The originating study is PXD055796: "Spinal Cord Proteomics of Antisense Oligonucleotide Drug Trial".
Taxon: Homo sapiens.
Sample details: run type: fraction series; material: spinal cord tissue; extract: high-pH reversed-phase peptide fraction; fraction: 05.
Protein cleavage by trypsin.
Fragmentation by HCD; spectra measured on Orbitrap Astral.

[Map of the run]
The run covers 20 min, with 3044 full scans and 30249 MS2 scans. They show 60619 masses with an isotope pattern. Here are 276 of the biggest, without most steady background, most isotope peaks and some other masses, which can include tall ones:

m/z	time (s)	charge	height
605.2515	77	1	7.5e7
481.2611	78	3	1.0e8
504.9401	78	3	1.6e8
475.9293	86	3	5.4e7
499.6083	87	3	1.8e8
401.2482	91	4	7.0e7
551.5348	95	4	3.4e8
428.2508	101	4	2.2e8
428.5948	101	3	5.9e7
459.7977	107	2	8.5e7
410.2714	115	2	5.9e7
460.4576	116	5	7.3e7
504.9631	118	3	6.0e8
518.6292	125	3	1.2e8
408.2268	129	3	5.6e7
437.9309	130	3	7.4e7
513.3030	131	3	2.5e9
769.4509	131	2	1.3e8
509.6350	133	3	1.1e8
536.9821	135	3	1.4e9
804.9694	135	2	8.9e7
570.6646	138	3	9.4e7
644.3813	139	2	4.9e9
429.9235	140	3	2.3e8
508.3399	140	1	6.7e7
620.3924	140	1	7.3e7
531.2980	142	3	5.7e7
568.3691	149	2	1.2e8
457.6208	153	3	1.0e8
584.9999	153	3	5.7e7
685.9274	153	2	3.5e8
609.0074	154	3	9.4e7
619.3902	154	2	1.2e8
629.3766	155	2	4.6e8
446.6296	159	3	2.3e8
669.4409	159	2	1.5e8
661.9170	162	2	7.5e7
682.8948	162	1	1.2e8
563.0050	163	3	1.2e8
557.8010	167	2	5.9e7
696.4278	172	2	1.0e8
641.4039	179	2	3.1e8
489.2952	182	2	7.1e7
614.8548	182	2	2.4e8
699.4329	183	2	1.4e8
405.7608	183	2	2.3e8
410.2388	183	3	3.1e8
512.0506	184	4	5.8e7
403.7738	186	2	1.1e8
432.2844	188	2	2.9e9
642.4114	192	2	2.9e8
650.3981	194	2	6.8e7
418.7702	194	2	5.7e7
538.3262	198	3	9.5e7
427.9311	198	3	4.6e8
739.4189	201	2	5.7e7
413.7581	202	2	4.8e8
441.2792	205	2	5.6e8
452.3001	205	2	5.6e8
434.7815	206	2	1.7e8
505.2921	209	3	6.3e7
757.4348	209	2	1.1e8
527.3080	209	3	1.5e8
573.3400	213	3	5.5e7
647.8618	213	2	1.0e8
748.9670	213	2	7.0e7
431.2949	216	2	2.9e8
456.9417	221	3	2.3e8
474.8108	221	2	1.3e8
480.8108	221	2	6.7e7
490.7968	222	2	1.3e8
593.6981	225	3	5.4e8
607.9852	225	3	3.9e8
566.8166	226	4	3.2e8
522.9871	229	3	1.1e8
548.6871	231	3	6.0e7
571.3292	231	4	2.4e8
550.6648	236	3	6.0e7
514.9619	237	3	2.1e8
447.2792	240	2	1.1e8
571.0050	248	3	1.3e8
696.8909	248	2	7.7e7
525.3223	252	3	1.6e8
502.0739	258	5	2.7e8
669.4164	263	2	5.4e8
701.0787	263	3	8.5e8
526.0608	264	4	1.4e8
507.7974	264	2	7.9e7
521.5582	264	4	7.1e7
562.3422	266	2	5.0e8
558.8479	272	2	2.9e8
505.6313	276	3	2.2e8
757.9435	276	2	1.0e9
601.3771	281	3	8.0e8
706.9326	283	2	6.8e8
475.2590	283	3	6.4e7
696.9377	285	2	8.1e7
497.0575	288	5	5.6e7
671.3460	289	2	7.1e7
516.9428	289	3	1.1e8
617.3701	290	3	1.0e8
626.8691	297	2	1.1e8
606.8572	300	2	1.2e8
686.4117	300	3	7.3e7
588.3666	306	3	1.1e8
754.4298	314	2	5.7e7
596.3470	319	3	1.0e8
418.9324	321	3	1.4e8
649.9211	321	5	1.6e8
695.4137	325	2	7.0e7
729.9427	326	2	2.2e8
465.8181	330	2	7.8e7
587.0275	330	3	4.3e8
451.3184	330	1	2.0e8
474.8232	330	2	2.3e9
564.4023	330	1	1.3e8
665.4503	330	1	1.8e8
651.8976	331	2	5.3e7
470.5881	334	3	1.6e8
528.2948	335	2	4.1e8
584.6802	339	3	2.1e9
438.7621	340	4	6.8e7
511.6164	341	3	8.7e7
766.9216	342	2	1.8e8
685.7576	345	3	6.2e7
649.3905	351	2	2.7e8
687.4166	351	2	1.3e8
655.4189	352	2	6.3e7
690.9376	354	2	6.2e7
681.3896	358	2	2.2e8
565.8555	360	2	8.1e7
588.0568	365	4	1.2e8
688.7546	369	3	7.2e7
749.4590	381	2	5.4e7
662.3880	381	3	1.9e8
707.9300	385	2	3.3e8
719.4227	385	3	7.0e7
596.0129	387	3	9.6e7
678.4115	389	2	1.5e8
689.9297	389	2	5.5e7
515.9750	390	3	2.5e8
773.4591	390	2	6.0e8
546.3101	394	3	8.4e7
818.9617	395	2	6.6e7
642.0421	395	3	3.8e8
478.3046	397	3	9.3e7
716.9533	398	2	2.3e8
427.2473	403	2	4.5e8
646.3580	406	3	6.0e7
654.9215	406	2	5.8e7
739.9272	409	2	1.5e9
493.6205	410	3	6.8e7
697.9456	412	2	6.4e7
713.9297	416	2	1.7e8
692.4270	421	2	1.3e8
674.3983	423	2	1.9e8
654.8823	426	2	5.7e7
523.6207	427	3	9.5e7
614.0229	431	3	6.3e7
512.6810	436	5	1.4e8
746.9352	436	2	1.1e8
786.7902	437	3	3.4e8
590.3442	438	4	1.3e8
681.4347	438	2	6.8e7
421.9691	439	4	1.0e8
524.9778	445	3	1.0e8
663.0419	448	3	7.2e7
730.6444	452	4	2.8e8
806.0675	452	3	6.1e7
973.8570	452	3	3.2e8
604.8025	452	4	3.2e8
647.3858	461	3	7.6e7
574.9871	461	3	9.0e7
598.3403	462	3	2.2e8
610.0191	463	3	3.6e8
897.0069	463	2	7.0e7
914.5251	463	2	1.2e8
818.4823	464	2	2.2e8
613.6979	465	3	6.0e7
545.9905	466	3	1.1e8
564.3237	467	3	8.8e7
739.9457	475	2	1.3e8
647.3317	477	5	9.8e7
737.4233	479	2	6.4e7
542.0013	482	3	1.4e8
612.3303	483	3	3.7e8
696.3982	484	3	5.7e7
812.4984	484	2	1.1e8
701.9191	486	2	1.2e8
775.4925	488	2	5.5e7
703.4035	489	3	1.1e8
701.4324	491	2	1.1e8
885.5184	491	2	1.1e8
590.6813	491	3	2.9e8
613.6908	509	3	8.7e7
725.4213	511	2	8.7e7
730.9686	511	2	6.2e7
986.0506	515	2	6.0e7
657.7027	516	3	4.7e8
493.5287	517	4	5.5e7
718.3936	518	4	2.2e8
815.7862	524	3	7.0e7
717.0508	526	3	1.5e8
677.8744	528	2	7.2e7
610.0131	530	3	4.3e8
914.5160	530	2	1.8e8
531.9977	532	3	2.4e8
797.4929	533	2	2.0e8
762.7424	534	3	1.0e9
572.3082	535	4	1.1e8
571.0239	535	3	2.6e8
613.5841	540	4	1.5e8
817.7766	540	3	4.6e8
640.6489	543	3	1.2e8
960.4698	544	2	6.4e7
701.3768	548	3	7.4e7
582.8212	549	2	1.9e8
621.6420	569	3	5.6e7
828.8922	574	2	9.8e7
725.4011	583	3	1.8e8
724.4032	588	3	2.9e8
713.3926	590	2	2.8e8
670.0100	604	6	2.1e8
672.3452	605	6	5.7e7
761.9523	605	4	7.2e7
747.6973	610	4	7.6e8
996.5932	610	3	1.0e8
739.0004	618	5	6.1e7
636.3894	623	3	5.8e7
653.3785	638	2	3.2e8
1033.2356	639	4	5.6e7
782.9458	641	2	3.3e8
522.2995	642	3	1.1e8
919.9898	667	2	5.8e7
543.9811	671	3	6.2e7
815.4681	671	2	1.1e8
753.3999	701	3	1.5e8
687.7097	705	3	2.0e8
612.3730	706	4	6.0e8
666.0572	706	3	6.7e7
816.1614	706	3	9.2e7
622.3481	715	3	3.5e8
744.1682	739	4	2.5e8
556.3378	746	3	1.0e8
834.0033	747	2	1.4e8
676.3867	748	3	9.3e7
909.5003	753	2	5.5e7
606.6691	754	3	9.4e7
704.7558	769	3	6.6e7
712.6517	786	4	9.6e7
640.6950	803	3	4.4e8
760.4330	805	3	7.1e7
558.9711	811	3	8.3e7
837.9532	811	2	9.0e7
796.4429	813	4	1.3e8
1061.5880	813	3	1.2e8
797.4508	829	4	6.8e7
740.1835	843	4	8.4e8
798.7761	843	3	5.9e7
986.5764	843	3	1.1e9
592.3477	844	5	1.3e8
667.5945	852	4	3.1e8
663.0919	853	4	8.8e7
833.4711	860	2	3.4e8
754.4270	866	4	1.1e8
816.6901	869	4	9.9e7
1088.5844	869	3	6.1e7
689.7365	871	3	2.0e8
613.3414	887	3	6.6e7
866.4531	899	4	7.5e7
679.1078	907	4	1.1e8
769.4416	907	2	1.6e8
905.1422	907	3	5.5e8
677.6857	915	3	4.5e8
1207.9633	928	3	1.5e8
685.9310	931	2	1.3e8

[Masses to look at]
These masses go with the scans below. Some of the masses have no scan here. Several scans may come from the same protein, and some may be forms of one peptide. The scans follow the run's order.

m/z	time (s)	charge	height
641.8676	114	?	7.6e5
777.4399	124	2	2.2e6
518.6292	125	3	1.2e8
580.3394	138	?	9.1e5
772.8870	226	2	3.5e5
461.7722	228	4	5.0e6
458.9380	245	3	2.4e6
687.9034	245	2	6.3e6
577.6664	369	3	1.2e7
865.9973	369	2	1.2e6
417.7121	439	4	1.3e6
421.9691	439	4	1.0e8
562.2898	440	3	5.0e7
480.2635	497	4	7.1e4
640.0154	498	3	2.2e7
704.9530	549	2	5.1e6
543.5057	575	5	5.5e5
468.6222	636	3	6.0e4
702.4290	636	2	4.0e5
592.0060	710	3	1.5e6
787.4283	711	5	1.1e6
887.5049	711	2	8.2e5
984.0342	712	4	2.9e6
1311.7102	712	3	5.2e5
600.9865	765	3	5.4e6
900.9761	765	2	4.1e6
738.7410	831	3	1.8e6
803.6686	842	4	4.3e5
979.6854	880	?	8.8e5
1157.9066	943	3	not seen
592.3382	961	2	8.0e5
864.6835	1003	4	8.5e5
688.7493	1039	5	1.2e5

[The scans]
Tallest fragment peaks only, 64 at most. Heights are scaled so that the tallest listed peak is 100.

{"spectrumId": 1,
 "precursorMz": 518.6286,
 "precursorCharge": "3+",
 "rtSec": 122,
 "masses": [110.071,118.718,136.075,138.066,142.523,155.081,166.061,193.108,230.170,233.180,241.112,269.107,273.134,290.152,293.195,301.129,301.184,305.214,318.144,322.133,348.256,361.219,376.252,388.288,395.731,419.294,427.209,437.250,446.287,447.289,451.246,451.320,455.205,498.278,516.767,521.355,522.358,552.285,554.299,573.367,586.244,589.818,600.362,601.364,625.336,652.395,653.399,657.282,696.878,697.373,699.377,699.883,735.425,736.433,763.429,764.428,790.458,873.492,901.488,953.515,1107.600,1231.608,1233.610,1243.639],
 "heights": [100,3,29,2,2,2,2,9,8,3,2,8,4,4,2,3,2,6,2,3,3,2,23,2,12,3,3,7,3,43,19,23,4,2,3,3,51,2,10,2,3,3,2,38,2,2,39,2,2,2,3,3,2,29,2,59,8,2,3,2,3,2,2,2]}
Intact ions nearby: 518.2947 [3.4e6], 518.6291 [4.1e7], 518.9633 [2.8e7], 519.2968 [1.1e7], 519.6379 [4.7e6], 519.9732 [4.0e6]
Marked peaks: y1 at 451.320 | y2 at 522.358 | y3 at 653.399 | y4 at 790.458 | y4(2+) at 395.731 | y5 at 953.515 | y7 at 1107.600 | y7(2+) at 554.299 | y8(2+) at 589.818 | b1 at 376.252 | b2 at 447.289 | b4 at 601.364 | b5 at 764.428 | b6 at 901.488 | b6(2+) at 451.246 | b7(2+) at 516.767 | b8(2+) at 552.285 | a1 at 348.256 | a2 at 419.294 | a4 at 573.367 | a5 at 736.433 | a6 at 873.492 | int(PG) at 155.081 | int(HM-CO) at 241.112 | int(HM) at 269.107 | int(YH-CO) at 273.134 | int(YH) at 301.129 | int(PGY) at 318.144 | int(PGYH) at 455.205 | int(PGYHM) at 586.244 | int(PGYHMA) at 657.282 | imm. H at 110.071 | imm. Y at 136.075 | cleaved tag at 305.214
Top hit: (+304.21)-AAPGYHMAK(+304.21)
Probability: 99%
Other possibilities: nothing close

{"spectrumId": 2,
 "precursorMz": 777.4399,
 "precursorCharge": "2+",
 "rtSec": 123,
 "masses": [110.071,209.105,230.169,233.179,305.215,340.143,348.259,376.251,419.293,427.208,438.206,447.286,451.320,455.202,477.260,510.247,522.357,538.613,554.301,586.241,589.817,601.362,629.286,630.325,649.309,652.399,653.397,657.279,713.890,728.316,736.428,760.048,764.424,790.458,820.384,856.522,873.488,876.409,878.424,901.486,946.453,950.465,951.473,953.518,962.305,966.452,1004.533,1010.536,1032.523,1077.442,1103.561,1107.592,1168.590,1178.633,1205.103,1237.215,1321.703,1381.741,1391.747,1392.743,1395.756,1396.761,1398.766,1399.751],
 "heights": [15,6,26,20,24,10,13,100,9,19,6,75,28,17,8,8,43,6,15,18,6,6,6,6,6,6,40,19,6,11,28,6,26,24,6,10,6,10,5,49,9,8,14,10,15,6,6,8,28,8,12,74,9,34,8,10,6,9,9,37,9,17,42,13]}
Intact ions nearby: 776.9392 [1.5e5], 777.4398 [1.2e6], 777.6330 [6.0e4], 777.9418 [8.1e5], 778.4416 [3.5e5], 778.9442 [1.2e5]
Same neutral mass as scan 1, at another charge and at about the same time. Shared peaks include that scan's y1, y2, y3, y4, y5, y7, y7(2+) and y8(2+).
Marked peaks: y1 at 451.320 | y2 at 522.357 | y3 at 653.397 | y4 at 790.458 | y5 at 953.518 | y5(2+) at 477.260 | y6 at 1010.536 | y7 at 1107.592 | y7(2+) at 554.301 | y8 at 1178.633 | y8(2+) at 589.817 | b1 at 376.251 | b2 at 447.286 | b4 at 601.362 | b5 at 764.424 | b6 at 901.486 | b7 at 1032.523 | b8 at 1103.561 | a1 at 348.259 | a2 at 419.293 | a5 at 736.428 | a6 at 873.488 | a7 at 1004.533 | int(HMA) at 340.143 | int(PGYH) at 455.202 | int(PGYHM) at 586.241 | int(PGYHMA) at 657.279 | imm. H at 110.071 | cleaved tag at 305.215
Top hit: (+304.21)-AAPGYHMAK(+304.21)
Probability: 99%
Other possibilities: nothing close

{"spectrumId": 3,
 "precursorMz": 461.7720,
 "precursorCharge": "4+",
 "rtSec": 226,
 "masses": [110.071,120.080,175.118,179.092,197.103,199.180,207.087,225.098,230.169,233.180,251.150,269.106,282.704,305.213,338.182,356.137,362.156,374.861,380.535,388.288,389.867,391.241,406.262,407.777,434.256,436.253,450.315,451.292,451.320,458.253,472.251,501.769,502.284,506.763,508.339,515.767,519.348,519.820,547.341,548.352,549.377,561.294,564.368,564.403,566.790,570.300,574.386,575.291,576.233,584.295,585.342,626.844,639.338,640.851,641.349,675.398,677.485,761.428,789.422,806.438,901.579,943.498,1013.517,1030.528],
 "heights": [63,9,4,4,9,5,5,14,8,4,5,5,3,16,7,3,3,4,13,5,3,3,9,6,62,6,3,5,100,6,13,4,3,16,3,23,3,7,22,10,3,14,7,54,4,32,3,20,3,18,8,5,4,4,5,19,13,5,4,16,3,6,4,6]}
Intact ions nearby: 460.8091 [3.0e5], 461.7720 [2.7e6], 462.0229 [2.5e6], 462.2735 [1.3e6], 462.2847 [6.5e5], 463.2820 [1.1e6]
Marked peaks: y1 at 451.320 | y2 at 564.403 | y2(2+) at 282.704 | y3 at 677.485 | y4(2+) at 407.777 | y5 at 901.579 | y5(2+) at 451.292 | y6(2+) at 519.820 | y7(2+) at 585.342 | b1 at 434.256 | b2 at 547.341 | b3 at 675.398 | b4 at 806.438 | b5 at 943.498 | b5(2+) at 472.251 | b6 at 1030.528 | b6(2+) at 515.767 | b7(2+) at 584.295 | b7(3+) at 389.867 | b6-H2O(2+) at 506.763 | b7-H2O(2+) at 575.291 | a1 at 406.262 | a2 at 519.348 | int(HS-CO) at 197.103 | int(HS-H2O) at 207.087 | int(HS) at 225.098 | int(HL) at 251.150 | int(MH) at 269.106 | int(SHL) at 338.182 | int(MHS) at 356.137 | int(HSH) at 362.156 | imm. H at 110.071 | cleaved tag at 305.213
Top hit: (+304.21)-ELQMHSHLLK(+304.21)
Probability: 99%
Other possibilities: nothing close

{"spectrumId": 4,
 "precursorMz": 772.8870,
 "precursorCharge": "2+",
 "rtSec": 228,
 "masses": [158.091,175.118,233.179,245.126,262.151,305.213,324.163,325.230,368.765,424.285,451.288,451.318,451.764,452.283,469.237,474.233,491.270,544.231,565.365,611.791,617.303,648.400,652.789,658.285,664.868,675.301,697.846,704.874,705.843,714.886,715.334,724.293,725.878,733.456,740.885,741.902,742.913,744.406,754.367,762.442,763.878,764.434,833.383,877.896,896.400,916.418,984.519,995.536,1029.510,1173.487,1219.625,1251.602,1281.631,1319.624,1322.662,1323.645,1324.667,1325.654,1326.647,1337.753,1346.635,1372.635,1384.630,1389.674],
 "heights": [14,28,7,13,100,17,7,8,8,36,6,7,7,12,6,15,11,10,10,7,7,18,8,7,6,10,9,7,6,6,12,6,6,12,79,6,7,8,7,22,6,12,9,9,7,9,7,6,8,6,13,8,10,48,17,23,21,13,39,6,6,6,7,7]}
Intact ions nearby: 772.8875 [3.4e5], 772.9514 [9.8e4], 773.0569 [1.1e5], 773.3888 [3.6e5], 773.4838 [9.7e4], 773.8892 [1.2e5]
Marked peaks: y1 at 175.118 | y2 at 262.151 | y4 at 474.233 | y6 at 675.301 | y8 at 833.383 | b1 at 452.283 | b2 at 565.365 | b6 at 984.519 | y1-NH3 at 158.091 | y2-NH3 at 245.126 | y5-NH3 at 544.231 | y6-NH3 at 658.285 | b3-CH4SO at 648.400 | b9-CH4SO at 1219.625 | a1 at 424.285 | p-CH4SO(2+) at 740.885 | p-H2O(2+) at 763.878 | cleaved tag at 305.213
Top hit: (+304.21)-FLM(+15.99)GTNSPDSR
Probability: 99%
Other possibilities: nothing close

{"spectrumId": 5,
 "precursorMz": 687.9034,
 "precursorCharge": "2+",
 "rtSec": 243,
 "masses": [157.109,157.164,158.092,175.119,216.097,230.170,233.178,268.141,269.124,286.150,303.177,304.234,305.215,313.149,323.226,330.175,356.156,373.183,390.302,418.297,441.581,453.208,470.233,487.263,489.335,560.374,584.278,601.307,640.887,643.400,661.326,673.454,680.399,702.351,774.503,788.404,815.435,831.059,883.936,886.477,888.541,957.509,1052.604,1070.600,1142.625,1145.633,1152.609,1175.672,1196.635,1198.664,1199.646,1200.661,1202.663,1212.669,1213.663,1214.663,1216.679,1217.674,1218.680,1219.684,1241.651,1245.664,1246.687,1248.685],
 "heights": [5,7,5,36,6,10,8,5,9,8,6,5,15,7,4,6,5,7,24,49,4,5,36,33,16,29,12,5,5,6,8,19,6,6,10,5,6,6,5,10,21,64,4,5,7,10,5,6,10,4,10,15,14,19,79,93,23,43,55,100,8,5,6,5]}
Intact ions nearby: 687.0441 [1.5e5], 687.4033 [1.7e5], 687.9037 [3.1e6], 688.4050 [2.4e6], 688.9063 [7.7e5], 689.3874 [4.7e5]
Marked peaks: y1 at 175.119 | y2 at 303.177 | y4 at 487.263 | y5 at 601.307 | y6 at 702.351 | y7 at 815.435 | y8 at 886.477 | y9 at 957.509 | b1 at 418.297 | b2 at 489.335 | b3 at 560.374 | b4 at 673.454 | b5 at 774.503 | b6 at 888.541 | y1-H2O at 157.109 | y1-NH3 at 158.092 | y2-NH3 at 286.150 | y3-NH3 at 373.183 | y4-NH3 at 470.233 | y5-NH3 at 584.278 | a1 at 390.302 | int(TNP) at 313.149 | cleaved tag at 305.215
Top hit: (+304.21)-IAAITNPSQR
Probability: 99%
Other possibilities: nothing close

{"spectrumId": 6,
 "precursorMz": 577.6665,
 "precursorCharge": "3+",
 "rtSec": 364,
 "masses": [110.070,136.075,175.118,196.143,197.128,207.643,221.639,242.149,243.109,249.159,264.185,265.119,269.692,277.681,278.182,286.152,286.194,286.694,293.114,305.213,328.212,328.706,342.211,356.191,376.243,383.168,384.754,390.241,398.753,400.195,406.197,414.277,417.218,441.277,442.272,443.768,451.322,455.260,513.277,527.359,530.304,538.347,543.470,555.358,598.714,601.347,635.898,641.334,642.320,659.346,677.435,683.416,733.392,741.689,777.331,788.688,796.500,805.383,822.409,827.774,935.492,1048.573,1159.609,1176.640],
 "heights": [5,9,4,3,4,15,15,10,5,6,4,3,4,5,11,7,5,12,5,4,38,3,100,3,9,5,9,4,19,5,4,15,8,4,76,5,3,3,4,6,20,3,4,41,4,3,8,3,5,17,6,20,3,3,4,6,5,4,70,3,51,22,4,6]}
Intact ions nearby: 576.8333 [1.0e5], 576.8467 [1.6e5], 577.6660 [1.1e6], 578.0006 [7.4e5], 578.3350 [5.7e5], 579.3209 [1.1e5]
Marked peaks: y1 at 175.118 | y3 at 417.218 | y4 at 530.304 | y5 at 659.346 | y6 at 822.409 | y7 at 935.492 | y8 at 1048.573 | y9 at 1176.640 | b1 at 442.272 | b1(2+) at 221.639 | b2 at 555.358 | b2(2+) at 278.182 | b3 at 683.416 | b3(2+) at 342.211 | b4 at 796.500 | b4(2+) at 398.753 | b7(2+) at 601.347 | y2-NH3 at 286.152 | y3-NH3 at 400.195 | y4-NH3 at 513.277 | y5-H2O at 641.334 | y5-NH3 at 642.320 | y6-NH3 at 805.383 | y9-NH3 at 1159.609 | b4-NH3(2+) at 390.241 | a1 at 414.277 | a2 at 527.359 | int(LQ) at 242.149 | int(NQ) at 243.109 | int(YE-CO) at 265.119 | int(YE) at 293.114 | int(INQ) at 356.191 | int(IYE) at 406.197 | imm. H at 110.070 | imm. Y at 136.075 | cleaved tag at 305.213
Top hit: (+304.21)-HLQIIYEINQR
Probability: 99%
Other possibilities: nothing close

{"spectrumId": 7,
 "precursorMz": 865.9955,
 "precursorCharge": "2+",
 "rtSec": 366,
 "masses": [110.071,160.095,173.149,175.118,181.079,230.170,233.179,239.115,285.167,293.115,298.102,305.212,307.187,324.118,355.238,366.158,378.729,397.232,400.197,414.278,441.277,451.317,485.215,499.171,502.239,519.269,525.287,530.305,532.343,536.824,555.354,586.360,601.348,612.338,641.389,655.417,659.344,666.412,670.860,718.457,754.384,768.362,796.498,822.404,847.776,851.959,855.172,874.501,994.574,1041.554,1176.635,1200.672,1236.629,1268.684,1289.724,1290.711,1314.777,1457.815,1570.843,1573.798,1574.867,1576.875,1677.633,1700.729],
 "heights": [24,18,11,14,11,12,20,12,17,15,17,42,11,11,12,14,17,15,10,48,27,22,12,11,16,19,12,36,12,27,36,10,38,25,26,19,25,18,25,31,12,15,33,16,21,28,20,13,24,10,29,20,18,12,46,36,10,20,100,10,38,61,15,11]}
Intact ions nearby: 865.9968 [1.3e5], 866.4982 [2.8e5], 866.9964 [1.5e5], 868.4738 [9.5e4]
Same neutral mass as scan 6, at another charge and at about the same time. The peaks in common include scan 6's b2, b4, b7(2+), y1, y4, y5, y6 and y9.
Marked peaks: y1 at 175.118 | y4 at 530.305 | y5 at 659.344 | y6 at 822.404 | y9 at 1176.635 | y10 at 1289.724 | b2 at 555.354 | b4 at 796.498 | b6(2+) at 536.824 | b7(2+) at 601.348 | b8 at 1314.777 | y2-H2O at 285.167 | y3-NH3 at 400.197 | a1 at 414.278 | a3 at 655.417 | imm. H at 110.071 | cleaved tag at 305.212
Top hit: (+304.21)-HLQIIYEINQR
Probability: 99%
Other possibilities: nothing close

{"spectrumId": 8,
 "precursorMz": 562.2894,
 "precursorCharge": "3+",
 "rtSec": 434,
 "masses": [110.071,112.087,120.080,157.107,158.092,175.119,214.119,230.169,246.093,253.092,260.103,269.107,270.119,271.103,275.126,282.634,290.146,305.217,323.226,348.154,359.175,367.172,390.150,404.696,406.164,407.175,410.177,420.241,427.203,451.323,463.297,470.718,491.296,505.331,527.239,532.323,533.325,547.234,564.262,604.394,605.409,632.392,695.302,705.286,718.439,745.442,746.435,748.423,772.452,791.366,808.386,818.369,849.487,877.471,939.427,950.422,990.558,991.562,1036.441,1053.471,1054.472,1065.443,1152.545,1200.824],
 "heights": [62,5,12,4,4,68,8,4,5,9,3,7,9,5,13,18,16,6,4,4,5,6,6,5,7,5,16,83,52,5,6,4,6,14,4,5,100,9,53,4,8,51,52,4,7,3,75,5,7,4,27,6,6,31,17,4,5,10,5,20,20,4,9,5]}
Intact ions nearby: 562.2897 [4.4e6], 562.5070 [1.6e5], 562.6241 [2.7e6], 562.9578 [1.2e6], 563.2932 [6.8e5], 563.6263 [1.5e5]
Marked peaks: y1 at 175.119 | y2 at 290.146 | y3 at 427.203 | y4 at 564.262 | y4(2+) at 282.634 | y5 at 695.302 | y5(2+) at 348.154 | y6 at 808.386 | y6(2+) at 404.696 | y7 at 939.427 | y8 at 1053.471 | y8(2+) at 527.239 | y9 at 1152.545 | b1 at 420.241 | b2 at 533.325 | b3 at 632.392 | b4 at 746.435 | b5 at 877.471 | b6 at 990.558 | y1-H2O at 157.107 | y1-NH3 at 158.092 | y3-NH3 at 410.177 | y4-NH3 at 547.234 | y6-NH3 at 791.366 | y8-NH3 at 1036.441 | a2 at 505.331 | a3 at 604.394 | a4 at 718.439 | int(VN) at 214.119 | int(HD) at 253.092 | int(MH) at 269.107 | int(HH) at 275.126 | int(NML) at 359.175 | int(HHD) at 390.150 | int(MHH) at 406.164 | imm. H at 110.071 | imm. R-NH3 at 112.087 | y8 13C at 1054.472
Top hit: (+304.21)-DIVNMLMHHDR
Probability: 99%
Other possibilities: nothing close

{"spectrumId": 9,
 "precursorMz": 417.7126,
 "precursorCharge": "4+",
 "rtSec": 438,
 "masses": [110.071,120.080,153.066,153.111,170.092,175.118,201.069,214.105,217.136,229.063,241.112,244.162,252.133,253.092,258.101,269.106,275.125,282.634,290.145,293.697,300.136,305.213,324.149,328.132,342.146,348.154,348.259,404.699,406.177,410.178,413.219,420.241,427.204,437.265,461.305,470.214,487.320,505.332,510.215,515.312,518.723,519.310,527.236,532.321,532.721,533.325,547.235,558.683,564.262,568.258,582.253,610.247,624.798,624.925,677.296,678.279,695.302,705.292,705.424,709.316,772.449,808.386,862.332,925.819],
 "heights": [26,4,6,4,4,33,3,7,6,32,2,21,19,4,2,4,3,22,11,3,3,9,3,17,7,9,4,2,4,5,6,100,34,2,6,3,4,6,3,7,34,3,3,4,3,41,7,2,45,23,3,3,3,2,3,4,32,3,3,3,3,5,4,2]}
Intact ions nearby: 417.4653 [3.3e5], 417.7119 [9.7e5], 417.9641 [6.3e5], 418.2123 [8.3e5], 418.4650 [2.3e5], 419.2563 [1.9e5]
Compared with scan 8, this peptide measures about 17.03 Da lighter. Recurring here: that scan's y2, y3, y4, y4(2+), y5, y5(2+), y6 and y6(2+). Moved by the same mass, divided by the ion's charge: scan 8's y8(2+) to 518.723.
Marked peaks: y1 at 175.118 | y2 at 290.145 | y3 at 427.204 | y3(2+) at 214.105 | y4 at 564.262 | y4(2+) at 282.634 | y5 at 695.302 | y5(2+) at 348.154 | y6 at 808.386 | y6(2+) at 404.699 | y7(2+) at 470.214 | y8(2+) at 518.723 | y9(2+) at 568.258 | y10(2+) at 624.798 | b1 at 420.241 | b2 at 533.325 | y3-NH3 at 410.178 | y4-NH3 at 547.235 | y5-H2O at 677.296 | y5-NH3 at 678.279 | y8-NH3(2+) at 510.215 | b2-H2O at 515.312 | a2 at 505.332 | int(N(-17.03)M-CO) at 201.069 | int(N(-17.03)M) at 229.063 | int(MH-CO) at 241.112 | int(HD) at 253.092 | int(MH) at 269.106 | int(HH) at 275.125 | int(VN(-17.03)M) at 328.132 | int(N(-17.03)ML) at 342.146 | imm. H at 110.071 | cleaved tag at 305.213
Top hit: (+304.21)-DIVN(-17.03)MLMHHDR
Probability: 75%
Other possibilities: nothing close

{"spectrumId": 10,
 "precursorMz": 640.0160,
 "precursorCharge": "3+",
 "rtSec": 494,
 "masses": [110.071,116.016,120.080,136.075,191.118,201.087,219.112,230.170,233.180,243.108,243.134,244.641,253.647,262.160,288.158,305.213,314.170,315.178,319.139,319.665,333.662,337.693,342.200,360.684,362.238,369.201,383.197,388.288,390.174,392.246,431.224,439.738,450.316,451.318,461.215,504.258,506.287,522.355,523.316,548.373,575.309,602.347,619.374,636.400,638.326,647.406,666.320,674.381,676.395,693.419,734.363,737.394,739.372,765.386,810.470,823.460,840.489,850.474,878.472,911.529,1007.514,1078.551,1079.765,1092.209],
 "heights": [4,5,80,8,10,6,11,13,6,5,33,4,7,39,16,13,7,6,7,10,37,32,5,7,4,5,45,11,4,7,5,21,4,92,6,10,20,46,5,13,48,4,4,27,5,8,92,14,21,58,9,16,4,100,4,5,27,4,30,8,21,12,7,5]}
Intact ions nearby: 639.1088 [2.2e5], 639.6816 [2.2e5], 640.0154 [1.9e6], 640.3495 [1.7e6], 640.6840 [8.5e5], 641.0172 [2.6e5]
Marked peaks: y1 at 451.318 | y2 at 522.355 | y3 at 636.400 | y4 at 693.419 | y5 at 840.489 | y6 at 911.529 | b1 at 392.246 | b2 at 506.287 | b3 at 666.320 | b4 at 765.386 | b5 at 878.472 | b6 at 1007.514 | b7 at 1078.551 | y3-NH3 at 619.374 | y4-NH3 at 676.395 | y5-NH3 at 823.460 | a3 at 638.326 | a4 at 737.394 | a5 at 850.474 | int(AF-CO) at 191.118 | int(EA) at 201.087 | int(AF) at 219.112 | int(GNA) at 243.108 | int(LE) at 243.134 | int(LEA) at 314.170 | int(FGN) at 319.139 | int(VLE) at 342.200 | int(AFGN) at 390.174 | imm. F at 120.080 | cleaved tag at 305.213
Top hit: (+304.21)-SNC(+57.02)VLEAFGNAK(+304.21)
Probability: 99%
Other possibilities: nothing close

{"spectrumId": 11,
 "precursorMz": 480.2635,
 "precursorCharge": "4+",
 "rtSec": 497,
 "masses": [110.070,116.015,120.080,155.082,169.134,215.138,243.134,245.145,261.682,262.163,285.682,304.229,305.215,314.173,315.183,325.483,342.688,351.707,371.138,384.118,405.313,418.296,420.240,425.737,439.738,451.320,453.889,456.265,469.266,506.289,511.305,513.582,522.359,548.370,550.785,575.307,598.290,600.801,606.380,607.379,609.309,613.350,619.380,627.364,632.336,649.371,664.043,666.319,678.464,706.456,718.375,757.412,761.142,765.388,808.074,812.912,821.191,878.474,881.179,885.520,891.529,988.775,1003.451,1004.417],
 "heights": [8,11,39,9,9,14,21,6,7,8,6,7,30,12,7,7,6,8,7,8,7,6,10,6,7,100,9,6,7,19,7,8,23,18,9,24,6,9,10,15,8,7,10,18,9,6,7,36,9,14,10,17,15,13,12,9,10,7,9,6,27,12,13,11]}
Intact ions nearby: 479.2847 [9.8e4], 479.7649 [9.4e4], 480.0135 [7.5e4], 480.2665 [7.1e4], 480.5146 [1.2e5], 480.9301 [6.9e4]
The same neutral mass as scan 10, in a different charge state and at about the same time. Shared peaks include scan 10's b2, b3, b4, b5, y1 and y2.
Marked peaks: y1 at 451.320 | y2 at 522.359 | y2(2+) at 261.682 | y6(2+) at 456.265 | b2 at 506.289 | b3 at 666.319 | b4 at 765.388 | b5 at 878.474 | int(LEA) at 314.173 | imm. F at 120.080 | cleaved tag at 305.215
Top hit: (+304.21)-SNC(+57.02)VLEAFGNAK(+304.21)
Probability: 99%
Other possibilities: nothing close

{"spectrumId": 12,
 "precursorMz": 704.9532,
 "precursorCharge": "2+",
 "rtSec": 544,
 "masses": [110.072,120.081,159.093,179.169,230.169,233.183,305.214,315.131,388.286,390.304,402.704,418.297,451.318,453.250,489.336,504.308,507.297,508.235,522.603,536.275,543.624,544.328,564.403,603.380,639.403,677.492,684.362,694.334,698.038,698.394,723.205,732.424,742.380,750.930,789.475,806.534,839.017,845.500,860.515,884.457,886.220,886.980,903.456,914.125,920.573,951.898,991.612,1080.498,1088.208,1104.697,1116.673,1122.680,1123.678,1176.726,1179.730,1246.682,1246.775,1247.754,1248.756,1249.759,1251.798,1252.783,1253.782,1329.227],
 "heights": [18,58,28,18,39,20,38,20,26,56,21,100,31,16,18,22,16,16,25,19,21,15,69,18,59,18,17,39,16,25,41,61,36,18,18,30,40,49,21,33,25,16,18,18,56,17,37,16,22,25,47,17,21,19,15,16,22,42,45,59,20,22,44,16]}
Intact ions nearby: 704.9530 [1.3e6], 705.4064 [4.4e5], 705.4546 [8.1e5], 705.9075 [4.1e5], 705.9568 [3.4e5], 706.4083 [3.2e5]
Marked peaks: y2 at 564.403 | y3 at 677.492 | y4 at 806.534 | y5 at 920.573 | y6 at 991.612 | b1 at 418.297 | b2 at 489.336 | b3 at 603.380 | b4 at 732.424 | b5 at 845.500 | b6(2+) at 639.403 | a1 at 390.304 | int(ANE) at 315.131 | int(NELK(+304.21)) at 789.475 | cleaved tag at 305.214
Top hit: (+304.21)-IANELK(+304.21)L
Probability: 65%
Other possibilities: (+304.21)-LANEIK(+304.21)L 15%

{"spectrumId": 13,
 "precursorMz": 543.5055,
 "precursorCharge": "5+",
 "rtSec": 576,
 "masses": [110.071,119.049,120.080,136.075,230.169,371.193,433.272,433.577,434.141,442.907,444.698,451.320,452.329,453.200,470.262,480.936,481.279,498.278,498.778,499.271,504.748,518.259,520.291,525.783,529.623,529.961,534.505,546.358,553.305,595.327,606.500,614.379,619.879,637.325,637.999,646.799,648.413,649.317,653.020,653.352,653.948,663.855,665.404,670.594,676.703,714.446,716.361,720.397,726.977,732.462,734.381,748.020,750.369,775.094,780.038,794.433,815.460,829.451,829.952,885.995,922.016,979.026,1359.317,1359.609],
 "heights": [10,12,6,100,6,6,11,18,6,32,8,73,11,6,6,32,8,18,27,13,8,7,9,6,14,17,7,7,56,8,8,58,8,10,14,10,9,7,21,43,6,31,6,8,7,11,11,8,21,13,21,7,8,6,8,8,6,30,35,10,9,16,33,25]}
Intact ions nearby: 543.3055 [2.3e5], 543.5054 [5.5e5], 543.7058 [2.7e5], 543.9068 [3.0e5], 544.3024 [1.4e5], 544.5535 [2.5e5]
Marked peaks: y1 at 451.320 | y2 at 614.379 | b5(2+) at 498.278 | b7(2+) at 595.327 | b8(2+) at 663.855 | b8(3+) at 442.907 | b9(2+) at 720.397 | b10(3+) at 529.623 | b11(2+) at 829.451 | b11(3+) at 553.305 | b12(2+) at 885.995 | b14(2+) at 979.026 | b14(3+) at 653.020 | b15(3+) at 676.703 | int(AIAD) at 371.193 | imm. H at 110.071 | imm. F at 120.080 | imm. Y at 136.075 | b5(2+) 13C at 498.778 | b10(3+) 13C at 529.961 | b14(3+) 13C at 653.352 | b11(2+) 13C at 829.952
Top hit: (+304.21)-ELYERPPHLFAIADAAYK(+304.21) isolated at M+1
Probability: 99%
Other possibilities: nothing close

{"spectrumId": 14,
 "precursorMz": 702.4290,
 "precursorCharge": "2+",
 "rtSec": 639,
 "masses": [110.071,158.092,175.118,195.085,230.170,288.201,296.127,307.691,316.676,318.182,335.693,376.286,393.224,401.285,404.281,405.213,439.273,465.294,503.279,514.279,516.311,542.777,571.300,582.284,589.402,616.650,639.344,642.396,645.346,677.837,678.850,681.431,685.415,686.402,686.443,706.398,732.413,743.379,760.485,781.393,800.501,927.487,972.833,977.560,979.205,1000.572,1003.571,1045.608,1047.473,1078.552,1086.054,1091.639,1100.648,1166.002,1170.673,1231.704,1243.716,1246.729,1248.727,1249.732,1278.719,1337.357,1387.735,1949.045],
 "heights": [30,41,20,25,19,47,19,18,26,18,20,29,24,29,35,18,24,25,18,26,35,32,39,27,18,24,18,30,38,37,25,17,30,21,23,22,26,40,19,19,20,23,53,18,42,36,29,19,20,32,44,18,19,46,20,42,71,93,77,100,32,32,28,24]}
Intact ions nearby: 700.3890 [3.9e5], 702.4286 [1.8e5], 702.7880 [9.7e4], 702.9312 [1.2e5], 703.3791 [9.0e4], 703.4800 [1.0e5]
Marked peaks: y1 at 175.118 | y2 at 288.201 | y3 at 401.285 | y4 at 516.311 | y9 at 1000.572 | b1 at 404.281 | b5 at 760.485 | b7 at 1003.571 | y1-NH3 at 158.092 | a1 at 376.286
Top hit: (+304.21)-VAATLQDIIR
Probability: 99%
Other possibilities: nothing close

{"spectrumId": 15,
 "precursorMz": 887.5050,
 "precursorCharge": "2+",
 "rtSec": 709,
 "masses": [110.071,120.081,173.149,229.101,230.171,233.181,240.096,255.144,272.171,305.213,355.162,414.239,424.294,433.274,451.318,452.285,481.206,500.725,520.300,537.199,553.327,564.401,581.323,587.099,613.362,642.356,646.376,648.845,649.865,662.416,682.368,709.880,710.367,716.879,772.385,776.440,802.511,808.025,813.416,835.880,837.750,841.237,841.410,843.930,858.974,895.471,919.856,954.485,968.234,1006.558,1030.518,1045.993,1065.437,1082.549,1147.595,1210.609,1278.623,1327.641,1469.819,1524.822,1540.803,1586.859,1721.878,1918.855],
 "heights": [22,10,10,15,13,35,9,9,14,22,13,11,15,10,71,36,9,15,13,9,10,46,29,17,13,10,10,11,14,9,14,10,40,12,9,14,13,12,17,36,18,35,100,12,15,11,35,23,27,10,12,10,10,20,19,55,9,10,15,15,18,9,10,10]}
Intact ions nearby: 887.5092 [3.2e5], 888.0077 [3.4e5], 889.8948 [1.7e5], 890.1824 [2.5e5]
Marked peaks: y1 at 451.318 | y2 at 564.401 | b1 at 452.285 | b2 at 581.323 | b3 at 710.367 | b4 at 841.410 | b5 at 954.485 | b6 at 1082.549 | b7 at 1210.609 | y4-H2O at 802.511 | a1 at 424.294 | a2 at 553.327 | a3 at 682.368 | a4 at 813.416 | imm. F at 120.081 | cleaved tag at 305.213
Top hit: (+304.21)-FEEMIQQIK(+304.21)
Probability: 99%
Other possibilities: nothing close

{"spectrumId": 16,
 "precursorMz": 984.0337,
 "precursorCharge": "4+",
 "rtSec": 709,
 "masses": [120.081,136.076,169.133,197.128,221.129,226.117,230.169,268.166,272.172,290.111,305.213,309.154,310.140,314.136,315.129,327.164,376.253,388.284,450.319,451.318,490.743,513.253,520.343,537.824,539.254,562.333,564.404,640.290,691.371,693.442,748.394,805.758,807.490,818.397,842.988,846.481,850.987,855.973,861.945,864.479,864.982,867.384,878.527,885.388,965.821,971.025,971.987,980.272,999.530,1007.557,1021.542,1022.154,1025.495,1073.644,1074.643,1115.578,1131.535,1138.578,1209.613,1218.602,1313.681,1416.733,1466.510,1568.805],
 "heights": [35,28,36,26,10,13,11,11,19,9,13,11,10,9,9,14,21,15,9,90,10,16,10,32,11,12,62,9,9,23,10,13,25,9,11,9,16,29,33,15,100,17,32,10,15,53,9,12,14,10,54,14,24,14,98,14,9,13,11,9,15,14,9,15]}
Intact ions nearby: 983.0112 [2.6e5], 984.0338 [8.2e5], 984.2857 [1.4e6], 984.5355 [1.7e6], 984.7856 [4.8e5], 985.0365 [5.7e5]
Marked peaks: y1 at 451.318 | y2 at 564.404 | y3 at 693.442 | y4 at 807.490 | y5 at 878.527 | y7 at 1074.643 | y7(2+) at 537.824 | b1 at 376.253 | b2 at 562.333 | b3 at 691.371 | b4 at 748.394 | b6 at 1025.495 | b7 at 1138.578 | b8 at 1209.613 | b10(2+) at 864.982 | b12(2+) at 971.025 | b13(2+) at 1021.542 | b10-H2O(2+) at 855.973 | int(VP-CO) at 169.133 | int(VP) at 197.128 | int(PQ) at 226.117 | int(PVA) at 268.166 | int(TPQ-H2O) at 309.154 | int(PDT) at 314.136 | int(ANE) at 315.129 | int(TPQ) at 327.164 | int(SK(+304.21)) at 520.343 | int(PDTPQT) at 640.290 | imm. F at 120.081 | imm. Y at 136.076 | cleaved tag at 305.213
Top hit: (+304.21)-AWEGNYLASK(+304.21)PDTPQTSGTFVPVANELK(+304.21)
Probability: 99%
Other possibilities: nothing close

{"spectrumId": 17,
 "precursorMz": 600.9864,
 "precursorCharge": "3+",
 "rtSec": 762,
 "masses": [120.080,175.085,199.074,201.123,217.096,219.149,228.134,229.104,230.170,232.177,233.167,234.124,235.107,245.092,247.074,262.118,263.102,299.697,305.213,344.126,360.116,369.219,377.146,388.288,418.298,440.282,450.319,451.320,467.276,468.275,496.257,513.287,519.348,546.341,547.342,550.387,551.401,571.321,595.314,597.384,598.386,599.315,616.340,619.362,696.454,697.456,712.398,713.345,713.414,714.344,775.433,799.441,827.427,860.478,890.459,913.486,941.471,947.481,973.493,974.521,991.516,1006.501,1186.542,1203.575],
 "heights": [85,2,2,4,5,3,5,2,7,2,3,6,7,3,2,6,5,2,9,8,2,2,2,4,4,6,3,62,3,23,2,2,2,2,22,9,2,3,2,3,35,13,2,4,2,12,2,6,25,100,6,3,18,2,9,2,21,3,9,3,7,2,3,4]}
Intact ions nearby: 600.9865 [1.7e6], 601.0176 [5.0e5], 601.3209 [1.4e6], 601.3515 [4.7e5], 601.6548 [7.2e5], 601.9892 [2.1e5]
Marked peaks: y1 at 451.320 | y2 at 598.386 | y2(2+) at 299.697 | y3 at 713.414 | y4 at 860.478 | y5 at 974.521 | b1 at 468.275 | b2 at 599.315 | b3 at 714.344 | b4 at 827.427 | b5 at 941.471 | b7 at 1203.575 | b7-NH3 at 1186.542 | a1 at 440.282 | a2 at 571.321 | p-NH3(3+) at 595.314 | int(IN) at 228.134 | int(NF-CO) at 234.124 | int(FD-CO) at 235.107 | int(MD) at 247.074 | int(NF) at 262.118 | int(FD) at 263.102 | int(NFD) at 377.146 | imm. F at 120.080 | cleaved tag at 305.213
Top hit: (+304.21)-YMDINFDFK(+304.21)
Probability: 99%
Other possibilities: nothing close

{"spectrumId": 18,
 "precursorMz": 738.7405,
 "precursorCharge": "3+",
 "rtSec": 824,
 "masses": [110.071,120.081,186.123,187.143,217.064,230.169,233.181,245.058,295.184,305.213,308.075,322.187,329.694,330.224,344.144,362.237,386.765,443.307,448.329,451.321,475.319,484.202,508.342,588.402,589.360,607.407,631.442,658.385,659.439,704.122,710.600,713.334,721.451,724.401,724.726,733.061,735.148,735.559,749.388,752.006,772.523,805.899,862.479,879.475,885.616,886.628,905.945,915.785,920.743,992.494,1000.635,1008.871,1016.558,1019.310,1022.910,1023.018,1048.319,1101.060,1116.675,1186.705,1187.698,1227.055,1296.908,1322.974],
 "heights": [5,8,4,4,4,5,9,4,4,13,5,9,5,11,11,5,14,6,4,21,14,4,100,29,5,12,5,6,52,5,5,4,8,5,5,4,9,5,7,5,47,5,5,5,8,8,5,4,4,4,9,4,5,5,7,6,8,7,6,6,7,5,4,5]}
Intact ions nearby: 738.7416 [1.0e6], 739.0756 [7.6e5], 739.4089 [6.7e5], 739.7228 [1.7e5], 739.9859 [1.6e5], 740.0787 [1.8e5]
Marked peaks: y1 at 451.321 | y2 at 508.342 | y3 at 607.407 | y4 at 721.451 | b1 at 362.237 | b2 at 475.319 | b3 at 588.402 | b4 at 659.439 | b5 at 772.523 | b6 at 885.616 | b7 at 1000.635 | b9 at 1186.705 | y10-NH3(2+) at 713.334 | a4 at 631.442 | p-NH3(3+) at 733.061 | int(C(+57.02)M(+15.99)) at 308.075 | int(LDD) at 344.144 | cleaved tag at 305.213 | b9 13C at 1187.698
Top hit: (+304.21)-GIIAILDDAC(+57.02)M(+15.99)NVGK(+304.21)
Probability: 99%
Other possibilities: nothing close

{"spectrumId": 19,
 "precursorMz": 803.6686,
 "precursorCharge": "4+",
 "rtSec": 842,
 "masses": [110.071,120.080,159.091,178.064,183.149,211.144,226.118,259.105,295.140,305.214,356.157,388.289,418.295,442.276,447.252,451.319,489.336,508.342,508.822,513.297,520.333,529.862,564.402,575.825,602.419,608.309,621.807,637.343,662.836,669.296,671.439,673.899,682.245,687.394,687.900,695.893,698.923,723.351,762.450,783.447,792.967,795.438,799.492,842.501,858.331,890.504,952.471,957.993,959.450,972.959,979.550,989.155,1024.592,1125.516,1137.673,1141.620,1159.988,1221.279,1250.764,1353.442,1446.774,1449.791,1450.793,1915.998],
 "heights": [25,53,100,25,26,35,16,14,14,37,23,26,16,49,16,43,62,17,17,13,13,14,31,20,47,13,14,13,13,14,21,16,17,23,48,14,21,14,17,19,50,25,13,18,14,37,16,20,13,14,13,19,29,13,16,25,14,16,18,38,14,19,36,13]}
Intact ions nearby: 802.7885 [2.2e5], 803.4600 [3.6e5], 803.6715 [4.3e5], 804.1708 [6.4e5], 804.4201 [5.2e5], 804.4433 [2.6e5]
Marked peaks: y4 at 442.276 | y7 at 783.447 | y9 at 1024.592 | y10 at 1137.673 | y11 at 1250.764 | b1 at 418.295 | b2 at 489.336 | b3 at 602.419 | b4 at 762.450 | b5 at 890.504 | y17-NH3(2+) at 957.993 | b14-NH3(2+) at 972.959 | imm. H at 110.071 | imm. F at 120.080 | imm. W at 159.091 | cleaved tag at 305.214
Top hit: (+304.21)-LAIC(+57.02)QWGFDDEANHLLLQNNLPAVR
Probability: 90%
Other possibilities: nothing close

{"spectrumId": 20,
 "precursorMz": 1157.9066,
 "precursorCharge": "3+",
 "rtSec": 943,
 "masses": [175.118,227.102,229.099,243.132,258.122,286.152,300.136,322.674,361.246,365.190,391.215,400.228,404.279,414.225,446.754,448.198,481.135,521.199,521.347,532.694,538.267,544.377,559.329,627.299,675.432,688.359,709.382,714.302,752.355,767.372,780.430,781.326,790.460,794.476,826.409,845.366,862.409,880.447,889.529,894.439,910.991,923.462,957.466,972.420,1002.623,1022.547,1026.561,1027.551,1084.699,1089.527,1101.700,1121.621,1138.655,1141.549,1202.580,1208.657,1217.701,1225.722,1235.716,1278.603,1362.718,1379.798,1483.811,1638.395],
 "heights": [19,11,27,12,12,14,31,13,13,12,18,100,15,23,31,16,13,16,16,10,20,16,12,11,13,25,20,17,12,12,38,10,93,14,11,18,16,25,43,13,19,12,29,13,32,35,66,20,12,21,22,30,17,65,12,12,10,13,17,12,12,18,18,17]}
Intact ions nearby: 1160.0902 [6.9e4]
Marked peaks: y1 at 175.118 | y6 at 752.355 | b4 at 709.382 | b5 at 780.430 | b7 at 1022.547 | b8 at 1121.621 | y6-CH4SO at 688.359 | y7-H2O at 862.409 | y9-CH4SO at 1026.561
Top hit: (+304.21)-AFADALEVIPMALSENSGM(+15.99)NPIQTM(+15.99)TEVR
Probability: 40%
Other possibilities: (+304.21)-AFADALEVIPM(+15.99)ALSENSGMNPIQTM(+15.99)TEVR 20%

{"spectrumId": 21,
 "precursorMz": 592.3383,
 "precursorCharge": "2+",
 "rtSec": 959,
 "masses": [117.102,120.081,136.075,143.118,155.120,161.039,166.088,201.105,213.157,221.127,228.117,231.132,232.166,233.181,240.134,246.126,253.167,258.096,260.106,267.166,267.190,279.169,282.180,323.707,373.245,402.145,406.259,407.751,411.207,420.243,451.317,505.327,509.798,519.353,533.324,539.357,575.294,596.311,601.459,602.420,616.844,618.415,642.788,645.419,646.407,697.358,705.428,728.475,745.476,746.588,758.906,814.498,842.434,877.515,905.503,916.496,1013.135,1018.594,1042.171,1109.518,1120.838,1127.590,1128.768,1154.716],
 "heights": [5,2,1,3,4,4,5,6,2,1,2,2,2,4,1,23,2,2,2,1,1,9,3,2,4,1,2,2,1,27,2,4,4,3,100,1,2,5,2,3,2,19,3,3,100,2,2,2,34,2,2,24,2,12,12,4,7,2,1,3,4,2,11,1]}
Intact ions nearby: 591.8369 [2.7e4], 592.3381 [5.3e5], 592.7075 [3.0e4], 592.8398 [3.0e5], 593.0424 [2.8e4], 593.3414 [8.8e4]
Marked peaks: y1 at 166.088 | y2 at 279.169 | b1 at 420.243 | b2 at 533.324 | b3 at 646.407 | b4 at 745.476 | b5 at 905.503 | b6 at 1018.594 | a2 at 505.327 | a3 at 618.415 | a5 at 877.515 | int(IV) at 213.157 | int(VC(+57.02)) at 260.106 | imm. F at 120.081
Top hit: (+304.21)-DLIVC(+57.02)LF
Probability: 98%
Other possibilities: nothing close

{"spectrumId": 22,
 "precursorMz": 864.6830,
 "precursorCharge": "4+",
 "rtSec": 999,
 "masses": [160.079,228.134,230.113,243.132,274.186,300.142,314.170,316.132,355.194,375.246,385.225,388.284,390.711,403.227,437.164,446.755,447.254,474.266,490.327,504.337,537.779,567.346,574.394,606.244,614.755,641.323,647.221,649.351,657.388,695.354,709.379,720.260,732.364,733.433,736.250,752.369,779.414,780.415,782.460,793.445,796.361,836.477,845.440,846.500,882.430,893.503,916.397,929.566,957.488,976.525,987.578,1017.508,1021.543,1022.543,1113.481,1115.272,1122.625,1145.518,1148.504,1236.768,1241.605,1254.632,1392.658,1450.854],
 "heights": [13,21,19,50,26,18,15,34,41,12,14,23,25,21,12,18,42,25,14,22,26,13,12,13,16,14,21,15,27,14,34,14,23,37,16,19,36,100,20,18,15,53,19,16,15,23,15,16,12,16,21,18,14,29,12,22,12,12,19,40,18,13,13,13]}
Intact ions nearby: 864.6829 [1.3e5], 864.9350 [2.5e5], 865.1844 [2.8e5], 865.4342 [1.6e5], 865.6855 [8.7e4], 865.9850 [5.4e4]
Marked peaks: y2 at 274.186 | y3 at 403.227 | y12 at 1392.658 | b4 at 709.379 | b5 at 780.415 | b6 at 893.503 | b7 at 1022.543
Top hit: (+304.21)-AFADALEVIPMALSENSGMNPIQTM(+15.99)TEVR
Probability: 45%
Other possibilities: (+304.21)-AFADALEVIPMALSENSGM(+15.99)NPIQTMTEVR 35%; (+304.21)-AFADALEVIPM(+15.99)ALSENSGMNPIQTMTEVR 5%

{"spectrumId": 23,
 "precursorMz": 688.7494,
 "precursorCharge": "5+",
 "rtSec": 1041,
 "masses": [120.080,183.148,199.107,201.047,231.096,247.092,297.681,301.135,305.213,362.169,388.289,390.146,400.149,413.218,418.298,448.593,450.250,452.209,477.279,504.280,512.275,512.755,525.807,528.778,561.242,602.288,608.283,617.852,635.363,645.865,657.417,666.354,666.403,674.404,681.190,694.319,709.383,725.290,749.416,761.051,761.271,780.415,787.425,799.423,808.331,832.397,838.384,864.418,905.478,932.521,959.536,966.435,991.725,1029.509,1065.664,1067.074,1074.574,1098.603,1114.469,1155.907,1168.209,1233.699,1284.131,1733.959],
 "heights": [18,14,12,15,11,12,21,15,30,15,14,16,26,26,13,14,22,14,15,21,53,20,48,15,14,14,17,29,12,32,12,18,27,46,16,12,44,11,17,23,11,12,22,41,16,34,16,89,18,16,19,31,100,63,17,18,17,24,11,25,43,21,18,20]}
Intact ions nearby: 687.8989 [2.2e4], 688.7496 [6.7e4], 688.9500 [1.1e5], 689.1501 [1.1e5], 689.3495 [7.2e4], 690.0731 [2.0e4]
Marked peaks: y4 at 504.280 | y7 at 864.418 | y9 at 1074.574 | b4 at 709.383 | b5 at 780.415 | b14 at 1733.959 | y9-H2O(2+) at 528.778 | imm. F at 120.080 | cleaved tag at 305.213
Top hit: (+304.21)-AFADALEVIPMALSENSGMNPIQTMTEVR
Probability: 60%
Other possibilities: nothing close

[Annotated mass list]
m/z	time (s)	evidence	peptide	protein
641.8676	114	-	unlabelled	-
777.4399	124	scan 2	(+304.21)-AAPGYHMAK(+304.21)	PYGM (or a close relative)
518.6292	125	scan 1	(+304.21)-AAPGYHMAK(+304.21)	PYGM (or a close relative)
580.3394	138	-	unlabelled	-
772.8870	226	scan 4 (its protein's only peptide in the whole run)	(+304.21)-FLM(+15.99)GTNSPDSR	SUMF2 (rests on one peptide)
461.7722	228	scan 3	(+304.21)-ELQMHSHLLK(+304.21)	DHTKD1
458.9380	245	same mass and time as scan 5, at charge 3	(+304.21)-IAAITNPSQR	MYO1D
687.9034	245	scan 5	(+304.21)-IAAITNPSQR	MYO1D
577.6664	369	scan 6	(+304.21)-HLQIIYEINQR	PYGM
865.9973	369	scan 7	(+304.21)-HLQIIYEINQR	PYGM
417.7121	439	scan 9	(+304.21)-DIVN(-17.03)MLMHHDR (uncertain)	PYGM (or a close relative), if the peptide is right
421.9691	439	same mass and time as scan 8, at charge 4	(+304.21)-DIVNMLMHHDR	PYGM (or a close relative)
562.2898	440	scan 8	(+304.21)-DIVNMLMHHDR	PYGM (or a close relative)
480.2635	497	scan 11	(+304.21)-SNC(+57.02)VLEAFGNAK(+304.21)	MYO1D
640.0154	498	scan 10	(+304.21)-SNC(+57.02)VLEAFGNAK(+304.21)	MYO1D
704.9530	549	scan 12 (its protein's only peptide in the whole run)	(+304.21)-IANELK(+304.21)L (uncertain)	MARK1 (or a close relative), if the peptide is right (rests on one peptide)
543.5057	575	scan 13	(+304.21)-ELYERPPHLFAIADAAYK(+304.21) isolated at M+1	MYO1D
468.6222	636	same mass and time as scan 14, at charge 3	(+304.21)-VAATLQDIIR	PYGM (or a close relative)
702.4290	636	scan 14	(+304.21)-VAATLQDIIR	PYGM (or a close relative)
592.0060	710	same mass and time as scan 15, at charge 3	(+304.21)-FEEMIQQIK(+304.21)	CCT5
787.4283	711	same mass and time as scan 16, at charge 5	(+304.21)-AWEGNYLASK(+304.21)PDTPQTSGTFVPVANELK(+304.21)	MYO1D
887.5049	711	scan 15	(+304.21)-FEEMIQQIK(+304.21)	CCT5
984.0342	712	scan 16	(+304.21)-AWEGNYLASK(+304.21)PDTPQTSGTFVPVANELK(+304.21)	MYO1D
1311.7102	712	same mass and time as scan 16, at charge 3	(+304.21)-AWEGNYLASK(+304.21)PDTPQTSGTFVPVANELK(+304.21)	MYO1D
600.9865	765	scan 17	(+304.21)-YMDINFDFK(+304.21)	MYO1D (or a close relative)
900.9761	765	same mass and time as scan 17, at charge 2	(+304.21)-YMDINFDFK(+304.21)	MYO1D (or a close relative)
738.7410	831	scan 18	(+304.21)-GIIAILDDAC(+57.02)M(+15.99)NVGK(+304.21)	MYO1D
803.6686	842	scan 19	(+304.21)-LAIC(+57.02)QWGFDDEANHLLLQNNLPAVR	CCT5
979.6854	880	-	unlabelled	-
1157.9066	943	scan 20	(+304.21)-AFADALEVIPMALSENSGM(+15.99)NPIQTM(+15.99)TEVR (only a guess)	CCT5, if the peptide is right
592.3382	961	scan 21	(+304.21)-DLIVC(+57.02)LF	MYO1D
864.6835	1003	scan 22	(+304.21)-AFADALEVIPMALSENSGMNPIQTM(+15.99)TEVR (site uncertain)	CCT5
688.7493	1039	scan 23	(+304.21)-AFADALEVIPMALSENSGMNPIQTMTEVR (uncertain)	CCT5, if the peptide is right

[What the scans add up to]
- Scans 1, 2, 6, 7, 8 and 14: 4 peptides of Glycogen phosphorylase, muscle form (PYGM, P11217). These scans cover residues 301-310, 400-410, 610-618 and 761-771 of its 842 residues. 3 of the peptides could also come from a close relative. Scan 9 may belong here too.
- Scans 5, 10, 11, 13, 16, 17, 18 and 21: 7 peptides of Unconventional myosin-Id (MYO1D, O94832). These scans cover residues 70-87, 119-128, 141-152, 165-173, 451-465, 822-849 and 926-932 of its 1006 residues. 1 of the peptides could also come from a close relative.
- Scans 15, 19 and 22: 3 peptides of T-complex protein 1 subunit epsilon (CCT5, P48643). These scans cover residues 285-293, 299-323 and 450-478 of its 541 residues. Scans 20 and 23 may belong here too.